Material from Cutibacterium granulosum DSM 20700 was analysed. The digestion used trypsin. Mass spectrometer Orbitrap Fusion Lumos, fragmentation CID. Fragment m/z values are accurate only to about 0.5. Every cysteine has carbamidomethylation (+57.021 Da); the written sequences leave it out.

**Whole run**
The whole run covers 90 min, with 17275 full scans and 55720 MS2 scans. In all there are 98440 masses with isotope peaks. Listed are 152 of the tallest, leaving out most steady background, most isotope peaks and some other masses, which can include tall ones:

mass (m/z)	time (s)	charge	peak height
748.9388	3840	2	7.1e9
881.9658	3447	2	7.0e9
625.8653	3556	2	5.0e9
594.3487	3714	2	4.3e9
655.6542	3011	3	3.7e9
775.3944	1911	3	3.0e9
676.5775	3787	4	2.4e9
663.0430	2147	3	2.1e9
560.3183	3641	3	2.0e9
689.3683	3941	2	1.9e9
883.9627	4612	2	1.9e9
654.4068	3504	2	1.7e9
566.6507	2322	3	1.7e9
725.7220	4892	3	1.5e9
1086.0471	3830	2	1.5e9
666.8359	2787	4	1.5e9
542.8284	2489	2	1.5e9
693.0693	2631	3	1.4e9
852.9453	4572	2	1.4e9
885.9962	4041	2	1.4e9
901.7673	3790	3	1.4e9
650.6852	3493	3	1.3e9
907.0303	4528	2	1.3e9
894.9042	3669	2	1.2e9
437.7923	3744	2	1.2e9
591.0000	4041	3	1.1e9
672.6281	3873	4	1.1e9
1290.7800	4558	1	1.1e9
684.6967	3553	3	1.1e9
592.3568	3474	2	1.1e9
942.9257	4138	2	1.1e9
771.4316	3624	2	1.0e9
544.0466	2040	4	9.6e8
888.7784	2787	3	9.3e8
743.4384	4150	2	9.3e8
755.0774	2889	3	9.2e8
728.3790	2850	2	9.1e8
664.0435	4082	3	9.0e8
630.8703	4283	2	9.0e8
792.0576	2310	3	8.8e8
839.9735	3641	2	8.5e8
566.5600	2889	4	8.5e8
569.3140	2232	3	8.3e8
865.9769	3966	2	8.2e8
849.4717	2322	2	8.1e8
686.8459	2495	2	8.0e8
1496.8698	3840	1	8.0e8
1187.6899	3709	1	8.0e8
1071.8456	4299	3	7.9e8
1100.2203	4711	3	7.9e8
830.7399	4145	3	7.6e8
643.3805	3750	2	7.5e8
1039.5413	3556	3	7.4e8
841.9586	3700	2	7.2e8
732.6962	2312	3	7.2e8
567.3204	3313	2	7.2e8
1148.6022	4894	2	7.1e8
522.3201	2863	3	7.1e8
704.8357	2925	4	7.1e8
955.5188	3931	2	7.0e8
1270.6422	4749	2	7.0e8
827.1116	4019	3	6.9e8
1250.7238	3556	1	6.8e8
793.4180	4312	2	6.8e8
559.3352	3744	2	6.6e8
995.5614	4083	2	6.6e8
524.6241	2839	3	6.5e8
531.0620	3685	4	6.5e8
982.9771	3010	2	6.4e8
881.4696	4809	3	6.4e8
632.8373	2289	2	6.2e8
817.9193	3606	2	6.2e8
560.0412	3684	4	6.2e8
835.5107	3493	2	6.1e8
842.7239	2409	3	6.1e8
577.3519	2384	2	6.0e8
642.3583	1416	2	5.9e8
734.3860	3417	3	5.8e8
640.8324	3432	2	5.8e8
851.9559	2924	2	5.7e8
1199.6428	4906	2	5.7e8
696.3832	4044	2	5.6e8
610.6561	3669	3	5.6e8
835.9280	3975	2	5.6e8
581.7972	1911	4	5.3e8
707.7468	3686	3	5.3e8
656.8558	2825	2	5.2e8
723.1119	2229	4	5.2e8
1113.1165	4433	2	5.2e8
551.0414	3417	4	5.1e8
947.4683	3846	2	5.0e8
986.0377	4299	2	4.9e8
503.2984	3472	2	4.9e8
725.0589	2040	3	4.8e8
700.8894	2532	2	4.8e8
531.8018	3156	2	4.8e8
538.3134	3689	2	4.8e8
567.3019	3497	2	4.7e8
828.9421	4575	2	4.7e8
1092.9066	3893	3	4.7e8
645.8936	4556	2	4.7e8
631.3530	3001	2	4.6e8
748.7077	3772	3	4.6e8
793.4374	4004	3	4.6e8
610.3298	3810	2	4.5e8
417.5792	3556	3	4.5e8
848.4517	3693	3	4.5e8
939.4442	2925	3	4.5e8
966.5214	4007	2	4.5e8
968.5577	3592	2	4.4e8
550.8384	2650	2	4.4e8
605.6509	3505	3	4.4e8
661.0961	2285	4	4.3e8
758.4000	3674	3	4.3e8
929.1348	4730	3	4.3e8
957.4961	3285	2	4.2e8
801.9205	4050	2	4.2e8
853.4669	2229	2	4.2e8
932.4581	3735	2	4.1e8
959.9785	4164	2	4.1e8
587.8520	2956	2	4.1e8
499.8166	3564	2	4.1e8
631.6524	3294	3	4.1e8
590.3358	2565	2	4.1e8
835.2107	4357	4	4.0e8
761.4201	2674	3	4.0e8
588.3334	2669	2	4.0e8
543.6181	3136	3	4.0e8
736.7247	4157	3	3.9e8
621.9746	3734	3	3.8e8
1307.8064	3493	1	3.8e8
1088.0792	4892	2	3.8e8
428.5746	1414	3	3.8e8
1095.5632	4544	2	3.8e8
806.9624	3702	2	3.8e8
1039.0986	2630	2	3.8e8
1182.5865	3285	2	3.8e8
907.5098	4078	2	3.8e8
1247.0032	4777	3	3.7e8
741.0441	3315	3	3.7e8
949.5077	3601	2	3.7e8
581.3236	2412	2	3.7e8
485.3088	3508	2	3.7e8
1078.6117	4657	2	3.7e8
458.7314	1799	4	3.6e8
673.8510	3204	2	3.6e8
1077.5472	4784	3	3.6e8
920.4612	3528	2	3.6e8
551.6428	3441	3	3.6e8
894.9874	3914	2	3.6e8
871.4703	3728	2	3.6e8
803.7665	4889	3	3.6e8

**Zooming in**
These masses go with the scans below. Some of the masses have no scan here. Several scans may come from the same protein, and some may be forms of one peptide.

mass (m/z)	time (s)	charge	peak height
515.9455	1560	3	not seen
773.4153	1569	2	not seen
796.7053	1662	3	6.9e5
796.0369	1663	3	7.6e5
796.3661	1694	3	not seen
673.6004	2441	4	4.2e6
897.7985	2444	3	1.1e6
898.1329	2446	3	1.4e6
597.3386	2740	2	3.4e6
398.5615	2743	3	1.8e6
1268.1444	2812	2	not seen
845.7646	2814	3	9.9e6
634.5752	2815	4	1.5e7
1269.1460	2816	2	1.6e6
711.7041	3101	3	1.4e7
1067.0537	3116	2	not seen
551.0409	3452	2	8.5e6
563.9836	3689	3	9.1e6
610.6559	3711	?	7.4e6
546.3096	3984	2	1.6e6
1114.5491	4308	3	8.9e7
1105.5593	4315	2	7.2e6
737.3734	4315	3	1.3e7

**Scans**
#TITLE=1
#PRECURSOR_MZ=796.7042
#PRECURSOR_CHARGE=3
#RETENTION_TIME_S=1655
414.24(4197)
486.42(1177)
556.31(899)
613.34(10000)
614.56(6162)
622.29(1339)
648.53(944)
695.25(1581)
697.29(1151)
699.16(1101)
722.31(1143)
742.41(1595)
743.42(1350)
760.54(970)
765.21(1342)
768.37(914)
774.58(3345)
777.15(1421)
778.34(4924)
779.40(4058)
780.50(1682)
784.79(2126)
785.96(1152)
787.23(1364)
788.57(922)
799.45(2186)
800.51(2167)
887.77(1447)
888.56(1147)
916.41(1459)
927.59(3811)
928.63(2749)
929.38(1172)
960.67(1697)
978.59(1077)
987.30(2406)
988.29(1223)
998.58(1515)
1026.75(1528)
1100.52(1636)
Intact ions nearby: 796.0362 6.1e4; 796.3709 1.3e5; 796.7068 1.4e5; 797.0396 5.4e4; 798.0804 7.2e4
Call: TSFGGGAEVSHDDQ[+0.9840]AGAGEGAAPVAK at M+1, about even; TSFGGGAEVSHDDQAGAGEGAAPVAK at M+2, about even
Protein: Lipoprotein (L860_08905, A0A9X5R2F2)
Labelled peaks (best match): 613.34 y7; 778.34 a9; 414.24 y4; 927.59 y11; 928.63 y11 isotope; 987.30 b22++; 799.45 y9; 742.41 y8; 695.25 b14++; 1026.75 y23++; 998.58 y12; 916.41 b20++; 887.77 b19++; 978.59 b22-H2O++; 556.31 y6

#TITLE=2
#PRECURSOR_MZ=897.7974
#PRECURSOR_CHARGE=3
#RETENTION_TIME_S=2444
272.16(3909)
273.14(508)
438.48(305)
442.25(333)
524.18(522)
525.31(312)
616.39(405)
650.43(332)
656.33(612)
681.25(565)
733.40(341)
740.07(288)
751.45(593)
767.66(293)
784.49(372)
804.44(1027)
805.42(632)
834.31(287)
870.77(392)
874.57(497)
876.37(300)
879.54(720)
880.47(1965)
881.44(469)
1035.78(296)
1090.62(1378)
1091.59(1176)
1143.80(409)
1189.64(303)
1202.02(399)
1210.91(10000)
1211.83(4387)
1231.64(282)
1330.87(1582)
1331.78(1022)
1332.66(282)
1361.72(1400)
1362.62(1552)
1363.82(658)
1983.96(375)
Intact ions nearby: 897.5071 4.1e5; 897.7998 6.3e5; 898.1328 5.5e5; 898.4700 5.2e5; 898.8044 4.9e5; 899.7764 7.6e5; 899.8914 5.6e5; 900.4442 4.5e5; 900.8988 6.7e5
Call: RVFSGSVAWQIVPAGTNPDKGHDPR, highly likely
Protein: Lipoprotein (L860_08905, A0A9X5R2F2)
Labelled peaks: 1210.91 b23++; 272.16 y2; 1330.87 b12; 1361.72 y13; 1090.62 a10; 804.44 b8; 1331.78 b12 isotope; 805.42 b8 isotope; 524.18 y4; 733.40 b7; 1231.64 b11

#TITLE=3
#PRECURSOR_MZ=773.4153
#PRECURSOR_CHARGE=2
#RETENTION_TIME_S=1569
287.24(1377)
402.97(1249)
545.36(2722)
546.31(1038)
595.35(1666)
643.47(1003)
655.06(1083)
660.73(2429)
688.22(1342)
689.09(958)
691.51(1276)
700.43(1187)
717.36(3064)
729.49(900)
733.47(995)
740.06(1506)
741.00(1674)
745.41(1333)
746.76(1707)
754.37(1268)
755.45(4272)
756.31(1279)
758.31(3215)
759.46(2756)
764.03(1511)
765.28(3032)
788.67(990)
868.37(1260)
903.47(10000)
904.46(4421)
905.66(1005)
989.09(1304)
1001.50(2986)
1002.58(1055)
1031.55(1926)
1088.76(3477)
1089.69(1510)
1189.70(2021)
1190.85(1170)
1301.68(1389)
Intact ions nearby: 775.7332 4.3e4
Call: INETGKGSVDVSLAR, almost certain
Protein: Lipoprotein (L860_08905, A0A9X5R2F2)
Labelled peaks: 903.47 y9; 904.46 y9 isotope; 1088.76 y11; 717.36 y14++; 765.28 prec-NH3++; 1001.50 b10; 759.46 y7; 545.36 y5; 1189.70 y12; 1031.55 y10; 595.35 y12++; 1089.69 y11 isotope; 1301.68 y13-NH3; 700.43 b7; 1190.85 y12 isotope; 1002.58 b10 isotope; 546.31 y5 isotope; 643.47 b6

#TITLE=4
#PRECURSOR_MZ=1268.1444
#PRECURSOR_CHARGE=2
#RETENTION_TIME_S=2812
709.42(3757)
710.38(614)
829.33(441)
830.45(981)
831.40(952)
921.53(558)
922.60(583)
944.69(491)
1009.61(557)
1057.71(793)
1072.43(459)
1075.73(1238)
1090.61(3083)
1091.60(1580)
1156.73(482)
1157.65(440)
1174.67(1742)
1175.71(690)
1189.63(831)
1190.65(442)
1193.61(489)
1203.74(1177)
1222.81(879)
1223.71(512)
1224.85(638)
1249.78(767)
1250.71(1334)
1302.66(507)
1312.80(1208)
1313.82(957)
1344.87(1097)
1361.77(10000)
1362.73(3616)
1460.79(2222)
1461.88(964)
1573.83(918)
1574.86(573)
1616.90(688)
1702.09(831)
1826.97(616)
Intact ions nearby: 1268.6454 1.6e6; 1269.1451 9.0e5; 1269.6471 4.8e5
Against scan 2, the neutral mass is about 156.10 Da lighter. Shared peaks include that scan's y13. Moved by the same mass: scan 2's b11 to 1075.73 (b10 here), b12 to 1174.67 (b11 here).
Call: VFSGSVAWQIVPAGTNPDKGHDPR, highly likely
Protein: Lipoprotein (L860_08905, A0A9X5R2F2)
Labelled peaks: 1361.77 y13; 709.42 y6; 1362.73 y13 isotope; 1460.79 y14; 1174.67 b11; 1075.73 b10; 1461.88 y14 isotope; 1573.83 y15; 1702.09 y16; 1057.71 b10-H2O; 1175.71 b11 isotope; 1826.97 b18; 710.38 y6 isotope; 1574.86 y15 isotope; 921.53 y8; 1193.61 y11; 1156.73 b11-H2O

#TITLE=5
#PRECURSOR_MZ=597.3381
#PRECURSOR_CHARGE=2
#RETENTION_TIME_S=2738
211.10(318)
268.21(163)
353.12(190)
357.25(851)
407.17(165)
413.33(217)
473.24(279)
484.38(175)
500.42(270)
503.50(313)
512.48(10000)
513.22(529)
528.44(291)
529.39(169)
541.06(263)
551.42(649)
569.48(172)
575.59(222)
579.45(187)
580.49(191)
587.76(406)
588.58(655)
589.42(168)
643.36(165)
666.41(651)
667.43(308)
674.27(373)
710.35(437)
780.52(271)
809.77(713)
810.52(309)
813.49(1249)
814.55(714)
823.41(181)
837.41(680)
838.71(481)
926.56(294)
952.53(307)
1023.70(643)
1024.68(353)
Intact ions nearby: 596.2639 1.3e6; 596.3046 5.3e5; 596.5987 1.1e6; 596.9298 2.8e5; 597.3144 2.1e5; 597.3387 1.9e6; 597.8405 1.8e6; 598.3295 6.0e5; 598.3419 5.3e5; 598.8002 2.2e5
Call: GLPLFDGHPLK, almost certain
Protein: Lipoprotein (L860_08905, A0A9X5R2F2)
Labelled peaks: 512.48 y9++; 813.49 y7; 357.25 y3; 814.55 y7 isotope; 837.41 b8; 588.58 prec-H2O++; 666.41 y6; 551.42 y5; 1023.70 y9; 1024.68 y9 isotope; 667.43 y6 isotope; 926.56 y8; 528.44 b5; 500.42 a5; 643.36 b6; 268.21 b3

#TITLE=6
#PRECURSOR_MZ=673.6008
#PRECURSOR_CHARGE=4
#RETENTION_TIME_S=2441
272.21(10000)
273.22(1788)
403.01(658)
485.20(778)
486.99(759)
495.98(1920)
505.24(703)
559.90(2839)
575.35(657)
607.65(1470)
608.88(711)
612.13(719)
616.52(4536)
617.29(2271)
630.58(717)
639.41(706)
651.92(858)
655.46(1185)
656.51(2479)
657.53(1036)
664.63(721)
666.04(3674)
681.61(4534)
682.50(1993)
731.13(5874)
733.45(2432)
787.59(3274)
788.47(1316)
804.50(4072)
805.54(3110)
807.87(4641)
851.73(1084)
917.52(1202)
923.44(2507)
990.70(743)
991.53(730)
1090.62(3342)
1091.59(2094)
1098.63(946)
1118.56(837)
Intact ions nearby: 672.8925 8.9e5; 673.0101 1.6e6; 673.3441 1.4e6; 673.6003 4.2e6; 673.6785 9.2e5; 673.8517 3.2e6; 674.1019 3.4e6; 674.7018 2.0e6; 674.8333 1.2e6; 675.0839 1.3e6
Same neutral mass as scan 2, at another charge and at about the same time. The peaks in common include scan 2's b7, b8 and y2.
Call: RVFSGSVAWQIVPAGTNPDKGHDPR, highly likely
Protein: Lipoprotein (L860_08905, A0A9X5R2F2)
Labelled peaks: 272.21 y2; 731.13 y14++; 807.87 b23+++; 616.52 b11++; 681.61 y13++; 804.50 b8; 666.04 b12++; 787.59 y15++; 559.90 b10++; 733.45 b7; 495.98 b9++; 851.73 y16++; 1118.56 b10; 990.70 b9

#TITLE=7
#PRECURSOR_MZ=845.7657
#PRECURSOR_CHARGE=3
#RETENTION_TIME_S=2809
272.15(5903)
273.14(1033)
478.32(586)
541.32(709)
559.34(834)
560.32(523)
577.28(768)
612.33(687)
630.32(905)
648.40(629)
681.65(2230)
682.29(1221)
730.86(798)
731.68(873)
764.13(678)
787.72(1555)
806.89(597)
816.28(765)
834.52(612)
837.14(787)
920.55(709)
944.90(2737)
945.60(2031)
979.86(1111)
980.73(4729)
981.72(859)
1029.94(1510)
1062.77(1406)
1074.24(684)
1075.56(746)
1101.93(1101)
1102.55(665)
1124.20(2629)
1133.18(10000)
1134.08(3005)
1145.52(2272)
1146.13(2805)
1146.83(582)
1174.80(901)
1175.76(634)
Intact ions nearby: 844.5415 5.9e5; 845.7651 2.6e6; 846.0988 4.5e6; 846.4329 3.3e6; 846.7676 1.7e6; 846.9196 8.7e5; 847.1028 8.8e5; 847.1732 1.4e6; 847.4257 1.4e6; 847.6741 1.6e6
Relative to scan 2, the neutral mass is about 156.10 Da lighter. Shared peaks include that scan's y2. Shifted by that mass: that scan's b7 to 577.28 (b6 here), b8 to 648.40 (b7 here), b11 to 1075.56 (b10 here), b12 to 1174.80 (b11 here).
Call: VFSGSVAWQIVPAGTNPDKGHDPR, highly likely
Protein: Lipoprotein (L860_08905, A0A9X5R2F2)
Labelled peaks: 272.15 y2; 944.90 y17++; 1145.52 y22++; 681.65 y13++; 787.72 y15++ or b23+++; 1029.94 y19++; 979.86 y18++; 1101.93 y21++; 630.32 b7-H2O or y17+++; 1174.80 b11; 559.34 b6-H2O; 730.86 y14++; 577.28 b6; 816.28 b8-H2O; 1075.56 b10; 1175.76 b11 isotope; 648.40 b7; 834.52 b8; 478.32 b5

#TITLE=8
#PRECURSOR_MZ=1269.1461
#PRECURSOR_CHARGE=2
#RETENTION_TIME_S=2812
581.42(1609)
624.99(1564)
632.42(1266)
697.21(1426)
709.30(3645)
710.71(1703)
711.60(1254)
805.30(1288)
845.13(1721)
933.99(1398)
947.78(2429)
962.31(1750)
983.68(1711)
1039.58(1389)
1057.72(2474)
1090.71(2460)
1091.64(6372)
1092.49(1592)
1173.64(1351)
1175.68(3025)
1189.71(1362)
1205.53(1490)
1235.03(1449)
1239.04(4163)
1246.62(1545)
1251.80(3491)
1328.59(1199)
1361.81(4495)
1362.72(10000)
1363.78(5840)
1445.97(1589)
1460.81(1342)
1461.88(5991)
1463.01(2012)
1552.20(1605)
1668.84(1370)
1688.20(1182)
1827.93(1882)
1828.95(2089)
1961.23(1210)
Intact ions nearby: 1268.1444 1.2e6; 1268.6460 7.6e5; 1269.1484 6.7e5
Call: VFSGSVAWQIVPAGTNPDKGHDPR at M+2, highly likely
Protein: Lipoprotein (L860_08905, A0A9X5R2F2)
Labelled peaks: 1361.81 y13; 709.30 y6; 1175.68 y11-H2O; 1057.72 b10-H2O; 962.31 b9; 581.42 y5; 1246.62 y12-H2O; 1460.81 y14

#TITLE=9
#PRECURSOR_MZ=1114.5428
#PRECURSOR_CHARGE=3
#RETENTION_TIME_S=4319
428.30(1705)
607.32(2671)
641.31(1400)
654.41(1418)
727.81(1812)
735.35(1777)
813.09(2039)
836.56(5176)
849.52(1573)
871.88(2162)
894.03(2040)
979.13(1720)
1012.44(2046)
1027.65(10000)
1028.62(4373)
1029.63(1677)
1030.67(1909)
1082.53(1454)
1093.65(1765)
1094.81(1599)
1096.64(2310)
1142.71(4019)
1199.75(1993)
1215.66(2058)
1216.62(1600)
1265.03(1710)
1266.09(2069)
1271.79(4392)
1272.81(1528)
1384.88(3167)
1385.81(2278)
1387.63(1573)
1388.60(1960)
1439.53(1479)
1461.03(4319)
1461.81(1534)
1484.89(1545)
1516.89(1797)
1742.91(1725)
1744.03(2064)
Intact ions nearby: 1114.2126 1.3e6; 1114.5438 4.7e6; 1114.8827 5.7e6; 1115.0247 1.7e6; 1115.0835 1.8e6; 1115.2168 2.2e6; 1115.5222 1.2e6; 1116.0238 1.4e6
Call: no confident match

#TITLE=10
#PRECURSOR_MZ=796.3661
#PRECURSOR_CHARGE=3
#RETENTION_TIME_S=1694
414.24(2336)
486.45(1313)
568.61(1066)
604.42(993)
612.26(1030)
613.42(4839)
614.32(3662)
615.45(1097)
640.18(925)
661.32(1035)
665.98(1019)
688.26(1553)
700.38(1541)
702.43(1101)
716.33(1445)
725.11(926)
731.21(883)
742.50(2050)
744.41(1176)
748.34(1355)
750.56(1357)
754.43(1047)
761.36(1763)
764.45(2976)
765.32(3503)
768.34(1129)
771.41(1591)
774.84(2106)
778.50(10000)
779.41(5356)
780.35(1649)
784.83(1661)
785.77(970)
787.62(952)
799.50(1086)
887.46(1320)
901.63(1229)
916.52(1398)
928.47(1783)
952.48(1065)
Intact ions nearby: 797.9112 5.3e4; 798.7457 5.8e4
Call: TSFGGGAEVSHDDQ[+0.9840]AGAGEGAAPVAK, about even; TSFGGGAEVSHDDQAGAGEGAAPVAK at M+1, less likely
Protein: Lipoprotein (L860_08905, A0A9X5R2F2), if the peptide is right
Labelled peaks (best match): 613.42 y7; 414.24 y4; 742.50 y8; 916.52 b20++; 799.50 y9; 731.21 b15++

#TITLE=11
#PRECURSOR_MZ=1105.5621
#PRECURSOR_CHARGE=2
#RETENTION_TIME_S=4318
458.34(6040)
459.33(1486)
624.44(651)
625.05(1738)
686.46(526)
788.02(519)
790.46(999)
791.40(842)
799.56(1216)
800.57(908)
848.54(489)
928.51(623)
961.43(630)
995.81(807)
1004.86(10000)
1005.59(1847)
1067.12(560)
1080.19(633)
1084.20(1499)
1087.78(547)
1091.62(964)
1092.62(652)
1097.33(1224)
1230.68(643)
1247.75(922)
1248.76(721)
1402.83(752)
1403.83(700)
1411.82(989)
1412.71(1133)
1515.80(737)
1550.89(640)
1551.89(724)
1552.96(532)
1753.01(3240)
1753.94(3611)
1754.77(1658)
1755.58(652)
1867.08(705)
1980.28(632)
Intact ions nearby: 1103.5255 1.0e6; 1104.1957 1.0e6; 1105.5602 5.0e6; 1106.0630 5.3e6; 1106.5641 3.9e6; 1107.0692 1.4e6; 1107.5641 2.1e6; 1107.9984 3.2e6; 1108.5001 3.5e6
Call: SDSTTWLGDRYELLDIIGR, almost certain
Protein: non-specific serine/threonine protein kinase (H641_03967, U1GJT8)
Labelled peaks: 1004.86 y17++; 458.34 y4; 1753.94 b15 isotope; 1753.01 b15; 459.33 y4 isotope; 799.56 y7; 1411.82 b12; 1091.62 y9; 1247.75 y10; 791.40 b7; 995.81 y17-H2O++; 1402.83 y12-NH3; 1515.80 y13-NH3; 1248.76 y10 isotope; 1403.83 y12-NH3 isotope; 1092.62 y9 isotope; 624.44 y10++; 1230.68 y10-NH3; 928.51 y8; 686.46 y6; 848.54 b8

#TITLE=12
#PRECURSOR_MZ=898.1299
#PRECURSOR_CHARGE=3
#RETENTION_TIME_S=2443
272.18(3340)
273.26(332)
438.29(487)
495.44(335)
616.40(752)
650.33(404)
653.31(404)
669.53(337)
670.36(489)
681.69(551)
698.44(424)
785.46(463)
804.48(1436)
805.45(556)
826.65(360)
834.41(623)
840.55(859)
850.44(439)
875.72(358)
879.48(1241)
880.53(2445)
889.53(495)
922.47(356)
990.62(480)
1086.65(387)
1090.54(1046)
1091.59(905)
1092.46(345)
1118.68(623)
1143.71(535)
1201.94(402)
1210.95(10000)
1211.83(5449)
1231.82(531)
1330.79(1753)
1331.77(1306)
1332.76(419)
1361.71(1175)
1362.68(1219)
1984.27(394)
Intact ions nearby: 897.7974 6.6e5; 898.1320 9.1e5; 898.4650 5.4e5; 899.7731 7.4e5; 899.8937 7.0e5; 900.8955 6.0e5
Call: RVFSGSVAWQIVPAGTNPDKGHDPR at M+1, less likely; RVFSGSVAWQIVPAGTN[+0.9840]PDKGHDPR, less likely
Protein: Lipoprotein (L860_08905, A0A9X5R2F2), if the peptide is right
Labelled peaks (best match): 1210.95 b23++; 272.18 y2; 1330.79 b12; 804.48 b8; 1331.77 b12 isotope; 1362.68 y13 isotope; 1361.71 y13; 1090.54 a10; 1118.68 b10; 805.45 b8 isotope; 681.69 y13++; 1231.82 b11; 990.62 b9

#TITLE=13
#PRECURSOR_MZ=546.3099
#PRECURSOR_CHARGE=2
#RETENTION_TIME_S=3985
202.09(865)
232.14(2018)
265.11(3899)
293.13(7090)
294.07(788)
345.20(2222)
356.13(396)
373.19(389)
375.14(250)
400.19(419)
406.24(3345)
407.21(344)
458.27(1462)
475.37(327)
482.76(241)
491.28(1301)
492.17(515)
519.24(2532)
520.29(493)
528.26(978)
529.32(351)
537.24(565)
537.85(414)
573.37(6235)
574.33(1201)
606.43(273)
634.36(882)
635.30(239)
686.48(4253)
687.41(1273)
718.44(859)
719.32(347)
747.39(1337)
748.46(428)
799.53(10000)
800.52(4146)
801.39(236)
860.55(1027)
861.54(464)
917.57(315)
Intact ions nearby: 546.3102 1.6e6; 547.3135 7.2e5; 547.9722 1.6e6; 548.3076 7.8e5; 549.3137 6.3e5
Relative to scan 11, the neutral mass is about 1118.50 Da lighter. The peaks in common include that scan's y4, y6 and y7. Moved by the same mass: scan 11's b12 to 293.13 (b2 here), b15 to 634.36 (b5 here).
Call: YELLDIIGR, almost certain
Protein: non-specific serine/threonine protein kinase (H641_03967, U1GJT8)
Labelled peaks: 799.53 y7; 293.13 b2; 573.37 y5; 686.48 y6; 800.52 y7 isotope; 265.11 a2; 406.24 b3; 519.24 b4; 345.20 y3; 232.14 y2; 458.27 y4; 747.39 b6; 491.28 a4; 687.41 y6 isotope; 574.33 y5 isotope; 860.55 b7; 634.36 b5; 537.24 prec-H2O++; 520.29 b4 isotope; 861.54 b7 isotope; 748.46 b6 isotope; 400.19 y7++; 407.21 b3 isotope; 917.57 b8; 606.43 a5; 635.30 b5 isotope

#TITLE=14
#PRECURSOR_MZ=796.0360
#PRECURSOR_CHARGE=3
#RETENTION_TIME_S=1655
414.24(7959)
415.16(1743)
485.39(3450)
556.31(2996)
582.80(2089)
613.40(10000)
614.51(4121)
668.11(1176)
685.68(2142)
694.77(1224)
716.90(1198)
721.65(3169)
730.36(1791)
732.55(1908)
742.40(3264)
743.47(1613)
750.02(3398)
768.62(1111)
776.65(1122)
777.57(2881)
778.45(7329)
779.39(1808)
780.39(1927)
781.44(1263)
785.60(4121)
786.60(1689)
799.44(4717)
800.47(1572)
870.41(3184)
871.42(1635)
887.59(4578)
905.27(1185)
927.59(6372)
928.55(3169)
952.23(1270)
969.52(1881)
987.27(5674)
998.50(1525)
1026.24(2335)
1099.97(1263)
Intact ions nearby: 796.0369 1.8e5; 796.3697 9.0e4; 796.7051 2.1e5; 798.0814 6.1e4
Call: TSFGGGAEVSHDDQAGAGEGAAPVAK, highly likely
Protein: Lipoprotein (L860_08905, A0A9X5R2F2)
Labelled peaks: 613.40 y7; 414.24 y4; 927.59 y11; 987.27 b22++; 799.44 y9; 887.59 b19++; 614.51 y7 isotope; 485.39 y5; 750.02 b16-H2O++; 742.40 y8; 870.41 y10; 928.55 y11 isotope; 556.31 y6; 1026.24 y23++; 730.36 b15++; 415.16 y4 isotope; 871.42 y10 isotope; 743.47 y8 isotope; 800.47 y9 isotope; 998.50 y12; 1099.97 y24++; 694.77 b14++; 905.27 y19++

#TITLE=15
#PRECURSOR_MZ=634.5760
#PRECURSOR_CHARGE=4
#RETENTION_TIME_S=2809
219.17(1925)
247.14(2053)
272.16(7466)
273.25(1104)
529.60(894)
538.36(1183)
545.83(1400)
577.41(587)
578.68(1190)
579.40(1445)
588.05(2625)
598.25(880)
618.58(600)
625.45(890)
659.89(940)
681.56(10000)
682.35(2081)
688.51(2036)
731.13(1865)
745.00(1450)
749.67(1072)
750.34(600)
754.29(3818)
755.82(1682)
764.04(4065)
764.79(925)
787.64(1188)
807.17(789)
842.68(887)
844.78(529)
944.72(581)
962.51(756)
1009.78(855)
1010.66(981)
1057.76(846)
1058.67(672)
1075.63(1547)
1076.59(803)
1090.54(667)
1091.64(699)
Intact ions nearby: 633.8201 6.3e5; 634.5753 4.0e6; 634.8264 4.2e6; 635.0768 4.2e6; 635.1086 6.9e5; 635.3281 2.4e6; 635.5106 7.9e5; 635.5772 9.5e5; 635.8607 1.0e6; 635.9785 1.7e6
The same neutral mass as scan 7, at another charge and at about the same time. Recurring here: that scan's b6, b10, y2, y13++, y14++ and y17++.
Call: VFSGSVAWQIVPAGTNPDKGHDPR, highly likely
Protein: Lipoprotein (L860_08905, A0A9X5R2F2)
Labelled peaks: 681.56 y13++; 272.16 y2; 764.04 y22+++; 588.05 b11++; 247.14 b2; 219.17 a2; 731.13 y14++; 1075.63 b10; 787.64 y15++; 538.36 b10++; 1076.59 b10 isotope; 962.51 b9; 577.41 b6; 944.72 y17++

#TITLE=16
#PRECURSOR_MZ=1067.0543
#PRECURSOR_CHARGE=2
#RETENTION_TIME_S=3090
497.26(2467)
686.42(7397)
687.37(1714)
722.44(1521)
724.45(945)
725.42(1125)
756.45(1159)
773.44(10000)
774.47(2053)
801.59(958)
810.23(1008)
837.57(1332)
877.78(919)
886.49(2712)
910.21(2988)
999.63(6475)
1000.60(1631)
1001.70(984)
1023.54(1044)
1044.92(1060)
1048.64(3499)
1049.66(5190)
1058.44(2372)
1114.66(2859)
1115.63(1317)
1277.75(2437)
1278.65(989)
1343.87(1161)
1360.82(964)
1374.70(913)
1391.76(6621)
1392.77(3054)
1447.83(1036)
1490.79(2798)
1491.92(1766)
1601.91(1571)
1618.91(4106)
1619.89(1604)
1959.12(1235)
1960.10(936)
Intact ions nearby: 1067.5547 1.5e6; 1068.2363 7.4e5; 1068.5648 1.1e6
Call: SNLTVQVNYDLLSPNKGDR, almost certain
Protein: Lipoprotein (L860_08905, A0A9X5R2F2)
Labelled peaks: 773.44 y7; 686.42 y6; 1391.76 y12; 999.63 y9; 1618.91 y14; 1392.77 y12 isotope; 910.21 y16++; 1114.66 y10; 1490.79 y13; 886.49 y8; 497.26 b5-H2O; 1277.75 y11; 1058.44 prec-H2O++; 774.47 y7 isotope; 1491.92 y13 isotope; 687.37 y6 isotope; 1000.60 y9 isotope; 1619.89 y14 isotope; 1601.91 y14-NH3; 1115.63 y10 isotope; 1959.12 b18; 756.45 y7-NH3; 725.42 b7-NH3; 1023.54 y18++; 1447.83 b13; 810.23 y14++; 1278.65 y11 isotope; 1360.82 b12; 724.45 b7-H2O; 1960.10 b18 isotope; 1374.70 y12-NH3

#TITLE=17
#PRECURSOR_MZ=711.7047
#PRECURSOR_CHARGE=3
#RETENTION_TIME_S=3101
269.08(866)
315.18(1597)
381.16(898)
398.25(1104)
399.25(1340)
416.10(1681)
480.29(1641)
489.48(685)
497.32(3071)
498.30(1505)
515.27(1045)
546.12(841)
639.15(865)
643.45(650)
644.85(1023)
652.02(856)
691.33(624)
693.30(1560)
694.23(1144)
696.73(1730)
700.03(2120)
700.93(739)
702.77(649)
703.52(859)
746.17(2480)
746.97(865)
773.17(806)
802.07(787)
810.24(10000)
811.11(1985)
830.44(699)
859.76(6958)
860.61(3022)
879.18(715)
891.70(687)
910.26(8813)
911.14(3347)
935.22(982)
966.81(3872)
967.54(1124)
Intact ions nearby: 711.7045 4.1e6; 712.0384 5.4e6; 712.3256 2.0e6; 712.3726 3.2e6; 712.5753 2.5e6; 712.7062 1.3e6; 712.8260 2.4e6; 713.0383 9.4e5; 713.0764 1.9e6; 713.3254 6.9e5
Call: SNLTVQVNYDLLSPNKGDR, highly likely
Protein: Lipoprotein (L860_08905, A0A9X5R2F2)
Labelled peaks: 810.24 y14++; 910.26 y16++; 859.76 y15++; 966.81 y17++; 497.32 b5-H2O; 746.17 y13++; 696.73 y12++; 416.10 b4; 315.18 b3; 399.25 b4-NH3; 398.25 b4-H2O; 515.27 b5; 644.85 y17+++; 773.17 b14++ or y7; 643.45 b6

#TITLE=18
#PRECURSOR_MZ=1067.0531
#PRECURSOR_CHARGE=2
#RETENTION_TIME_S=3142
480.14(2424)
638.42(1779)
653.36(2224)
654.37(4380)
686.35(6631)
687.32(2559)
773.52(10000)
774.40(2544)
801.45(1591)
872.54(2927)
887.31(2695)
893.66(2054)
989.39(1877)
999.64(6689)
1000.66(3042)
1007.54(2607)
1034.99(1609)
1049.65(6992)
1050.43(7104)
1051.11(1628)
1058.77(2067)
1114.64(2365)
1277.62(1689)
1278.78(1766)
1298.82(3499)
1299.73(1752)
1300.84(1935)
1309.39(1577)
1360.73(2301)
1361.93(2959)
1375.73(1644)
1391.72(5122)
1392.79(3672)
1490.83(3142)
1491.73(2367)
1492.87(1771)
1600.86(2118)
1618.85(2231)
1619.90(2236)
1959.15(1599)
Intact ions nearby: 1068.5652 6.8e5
The same precursor as scan 16. The peaks in common include scan 16's y6, y7, y9, y10, y11, y12, y13 and y14.
Call: SNLTVQVNYDLLSPNKGDR, almost certain
Protein: Lipoprotein (L860_08905, A0A9X5R2F2)
Labelled peaks: 773.52 y7; 999.64 y9; 686.35 y6; 1391.72 y12; 1392.79 y12 isotope; 1490.83 y13; 1000.66 y9 isotope; 687.32 y6 isotope; 774.40 y7 isotope; 1491.73 y13 isotope; 1114.64 y10; 1360.73 b12; 1619.90 y14 isotope; 1618.85 y14; 1600.86 y14-H2O; 1277.62 y11; 1959.15 b18

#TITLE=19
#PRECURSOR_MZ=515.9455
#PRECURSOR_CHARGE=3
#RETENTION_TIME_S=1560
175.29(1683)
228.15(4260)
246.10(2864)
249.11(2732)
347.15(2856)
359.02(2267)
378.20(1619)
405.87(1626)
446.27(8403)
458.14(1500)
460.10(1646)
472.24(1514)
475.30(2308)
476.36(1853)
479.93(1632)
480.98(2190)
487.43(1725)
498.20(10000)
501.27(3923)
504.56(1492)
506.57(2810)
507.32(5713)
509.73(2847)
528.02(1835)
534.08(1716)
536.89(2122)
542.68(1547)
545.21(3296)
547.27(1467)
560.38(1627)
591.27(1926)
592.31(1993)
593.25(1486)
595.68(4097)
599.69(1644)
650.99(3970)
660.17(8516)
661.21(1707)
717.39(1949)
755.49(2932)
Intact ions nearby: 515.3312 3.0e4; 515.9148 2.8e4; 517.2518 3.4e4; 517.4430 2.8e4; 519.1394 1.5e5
Call: INETGKGSVDVSLAR, almost certain
Protein: Lipoprotein (L860_08905, A0A9X5R2F2)
Labelled peaks: 498.20 b5-NH3; 660.17 y6 or y13++; 446.27 y4; 228.15 b2; 595.68 y12++; 650.99 b13++; 501.27 b10++; 545.21 y5; 246.10 y2; 359.02 y3; 458.14 b4

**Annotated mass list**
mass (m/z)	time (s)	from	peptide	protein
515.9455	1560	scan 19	INETGKGSVDVSLAR	Lipoprotein (A0A9X5R2F2)
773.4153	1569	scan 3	INETGKGSVDVSLAR	Lipoprotein (A0A9X5R2F2)
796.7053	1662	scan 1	TSFGGGAEVSHDDQ[+0.9840]AGAGEGAAPVAK at M+1 (uncertain)	Lipoprotein (A0A9X5R2F2)
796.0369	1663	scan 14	TSFGGGAEVSHDDQAGAGEGAAPVAK	Lipoprotein (A0A9X5R2F2)
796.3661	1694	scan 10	TSFGGGAEVSHDDQ[+0.9840]AGAGEGAAPVAK (only a guess)	Lipoprotein (A0A9X5R2F2), if the peptide is right
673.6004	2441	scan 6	RVFSGSVAWQIVPAGTNPDKGHDPR	Lipoprotein (A0A9X5R2F2)
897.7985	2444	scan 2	RVFSGSVAWQIVPAGTNPDKGHDPR	Lipoprotein (A0A9X5R2F2)
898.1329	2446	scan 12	RVFSGSVAWQIVPAGTNPDKGHDPR at M+1 (only a guess)	Lipoprotein (A0A9X5R2F2), if the peptide is right
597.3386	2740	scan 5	GLPLFDGHPLK	Lipoprotein (A0A9X5R2F2)
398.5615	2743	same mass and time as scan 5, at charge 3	GLPLFDGHPLK	Lipoprotein (A0A9X5R2F2)
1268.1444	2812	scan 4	VFSGSVAWQIVPAGTNPDKGHDPR	Lipoprotein (A0A9X5R2F2)
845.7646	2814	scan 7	VFSGSVAWQIVPAGTNPDKGHDPR	Lipoprotein (A0A9X5R2F2)
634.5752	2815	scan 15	VFSGSVAWQIVPAGTNPDKGHDPR	Lipoprotein (A0A9X5R2F2)
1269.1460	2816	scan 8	VFSGSVAWQIVPAGTNPDKGHDPR at M+2	Lipoprotein (A0A9X5R2F2)
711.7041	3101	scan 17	SNLTVQVNYDLLSPNKGDR	Lipoprotein (A0A9X5R2F2)
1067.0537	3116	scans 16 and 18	SNLTVQVNYDLLSPNKGDR	Lipoprotein (A0A9X5R2F2)
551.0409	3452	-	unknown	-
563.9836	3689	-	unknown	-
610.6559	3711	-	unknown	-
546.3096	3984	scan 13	YELLDIIGR	non-specific serine/threonine protein kinase (U1GJT8)
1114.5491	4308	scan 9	unknown	-
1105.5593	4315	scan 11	SDSTTWLGDRYELLDIIGR	non-specific serine/threonine protein kinase (U1GJT8)
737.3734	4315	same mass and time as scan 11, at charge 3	SDSTTWLGDRYELLDIIGR	non-specific serine/threonine protein kinase (U1GJT8)

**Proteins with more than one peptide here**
- Scans 1, 2, 3, 4, 5, 6, 7, 8, 14, 15, 16, 17, 18 and 19: 6 peptides of Lipoprotein (L860_08905, A0A9X5R2F2). These scans cover residues 141-159, 163-187, 196-210, 280-290 and 321-346 of its 355 residues. Scans 10 and 12 may belong here too.
- Scans 11 and 13: 2 peptides of non-specific serine/threonine protein kinase (H641_03967, U1GJT8). These scans cover residues 2-20 of its 634 residues.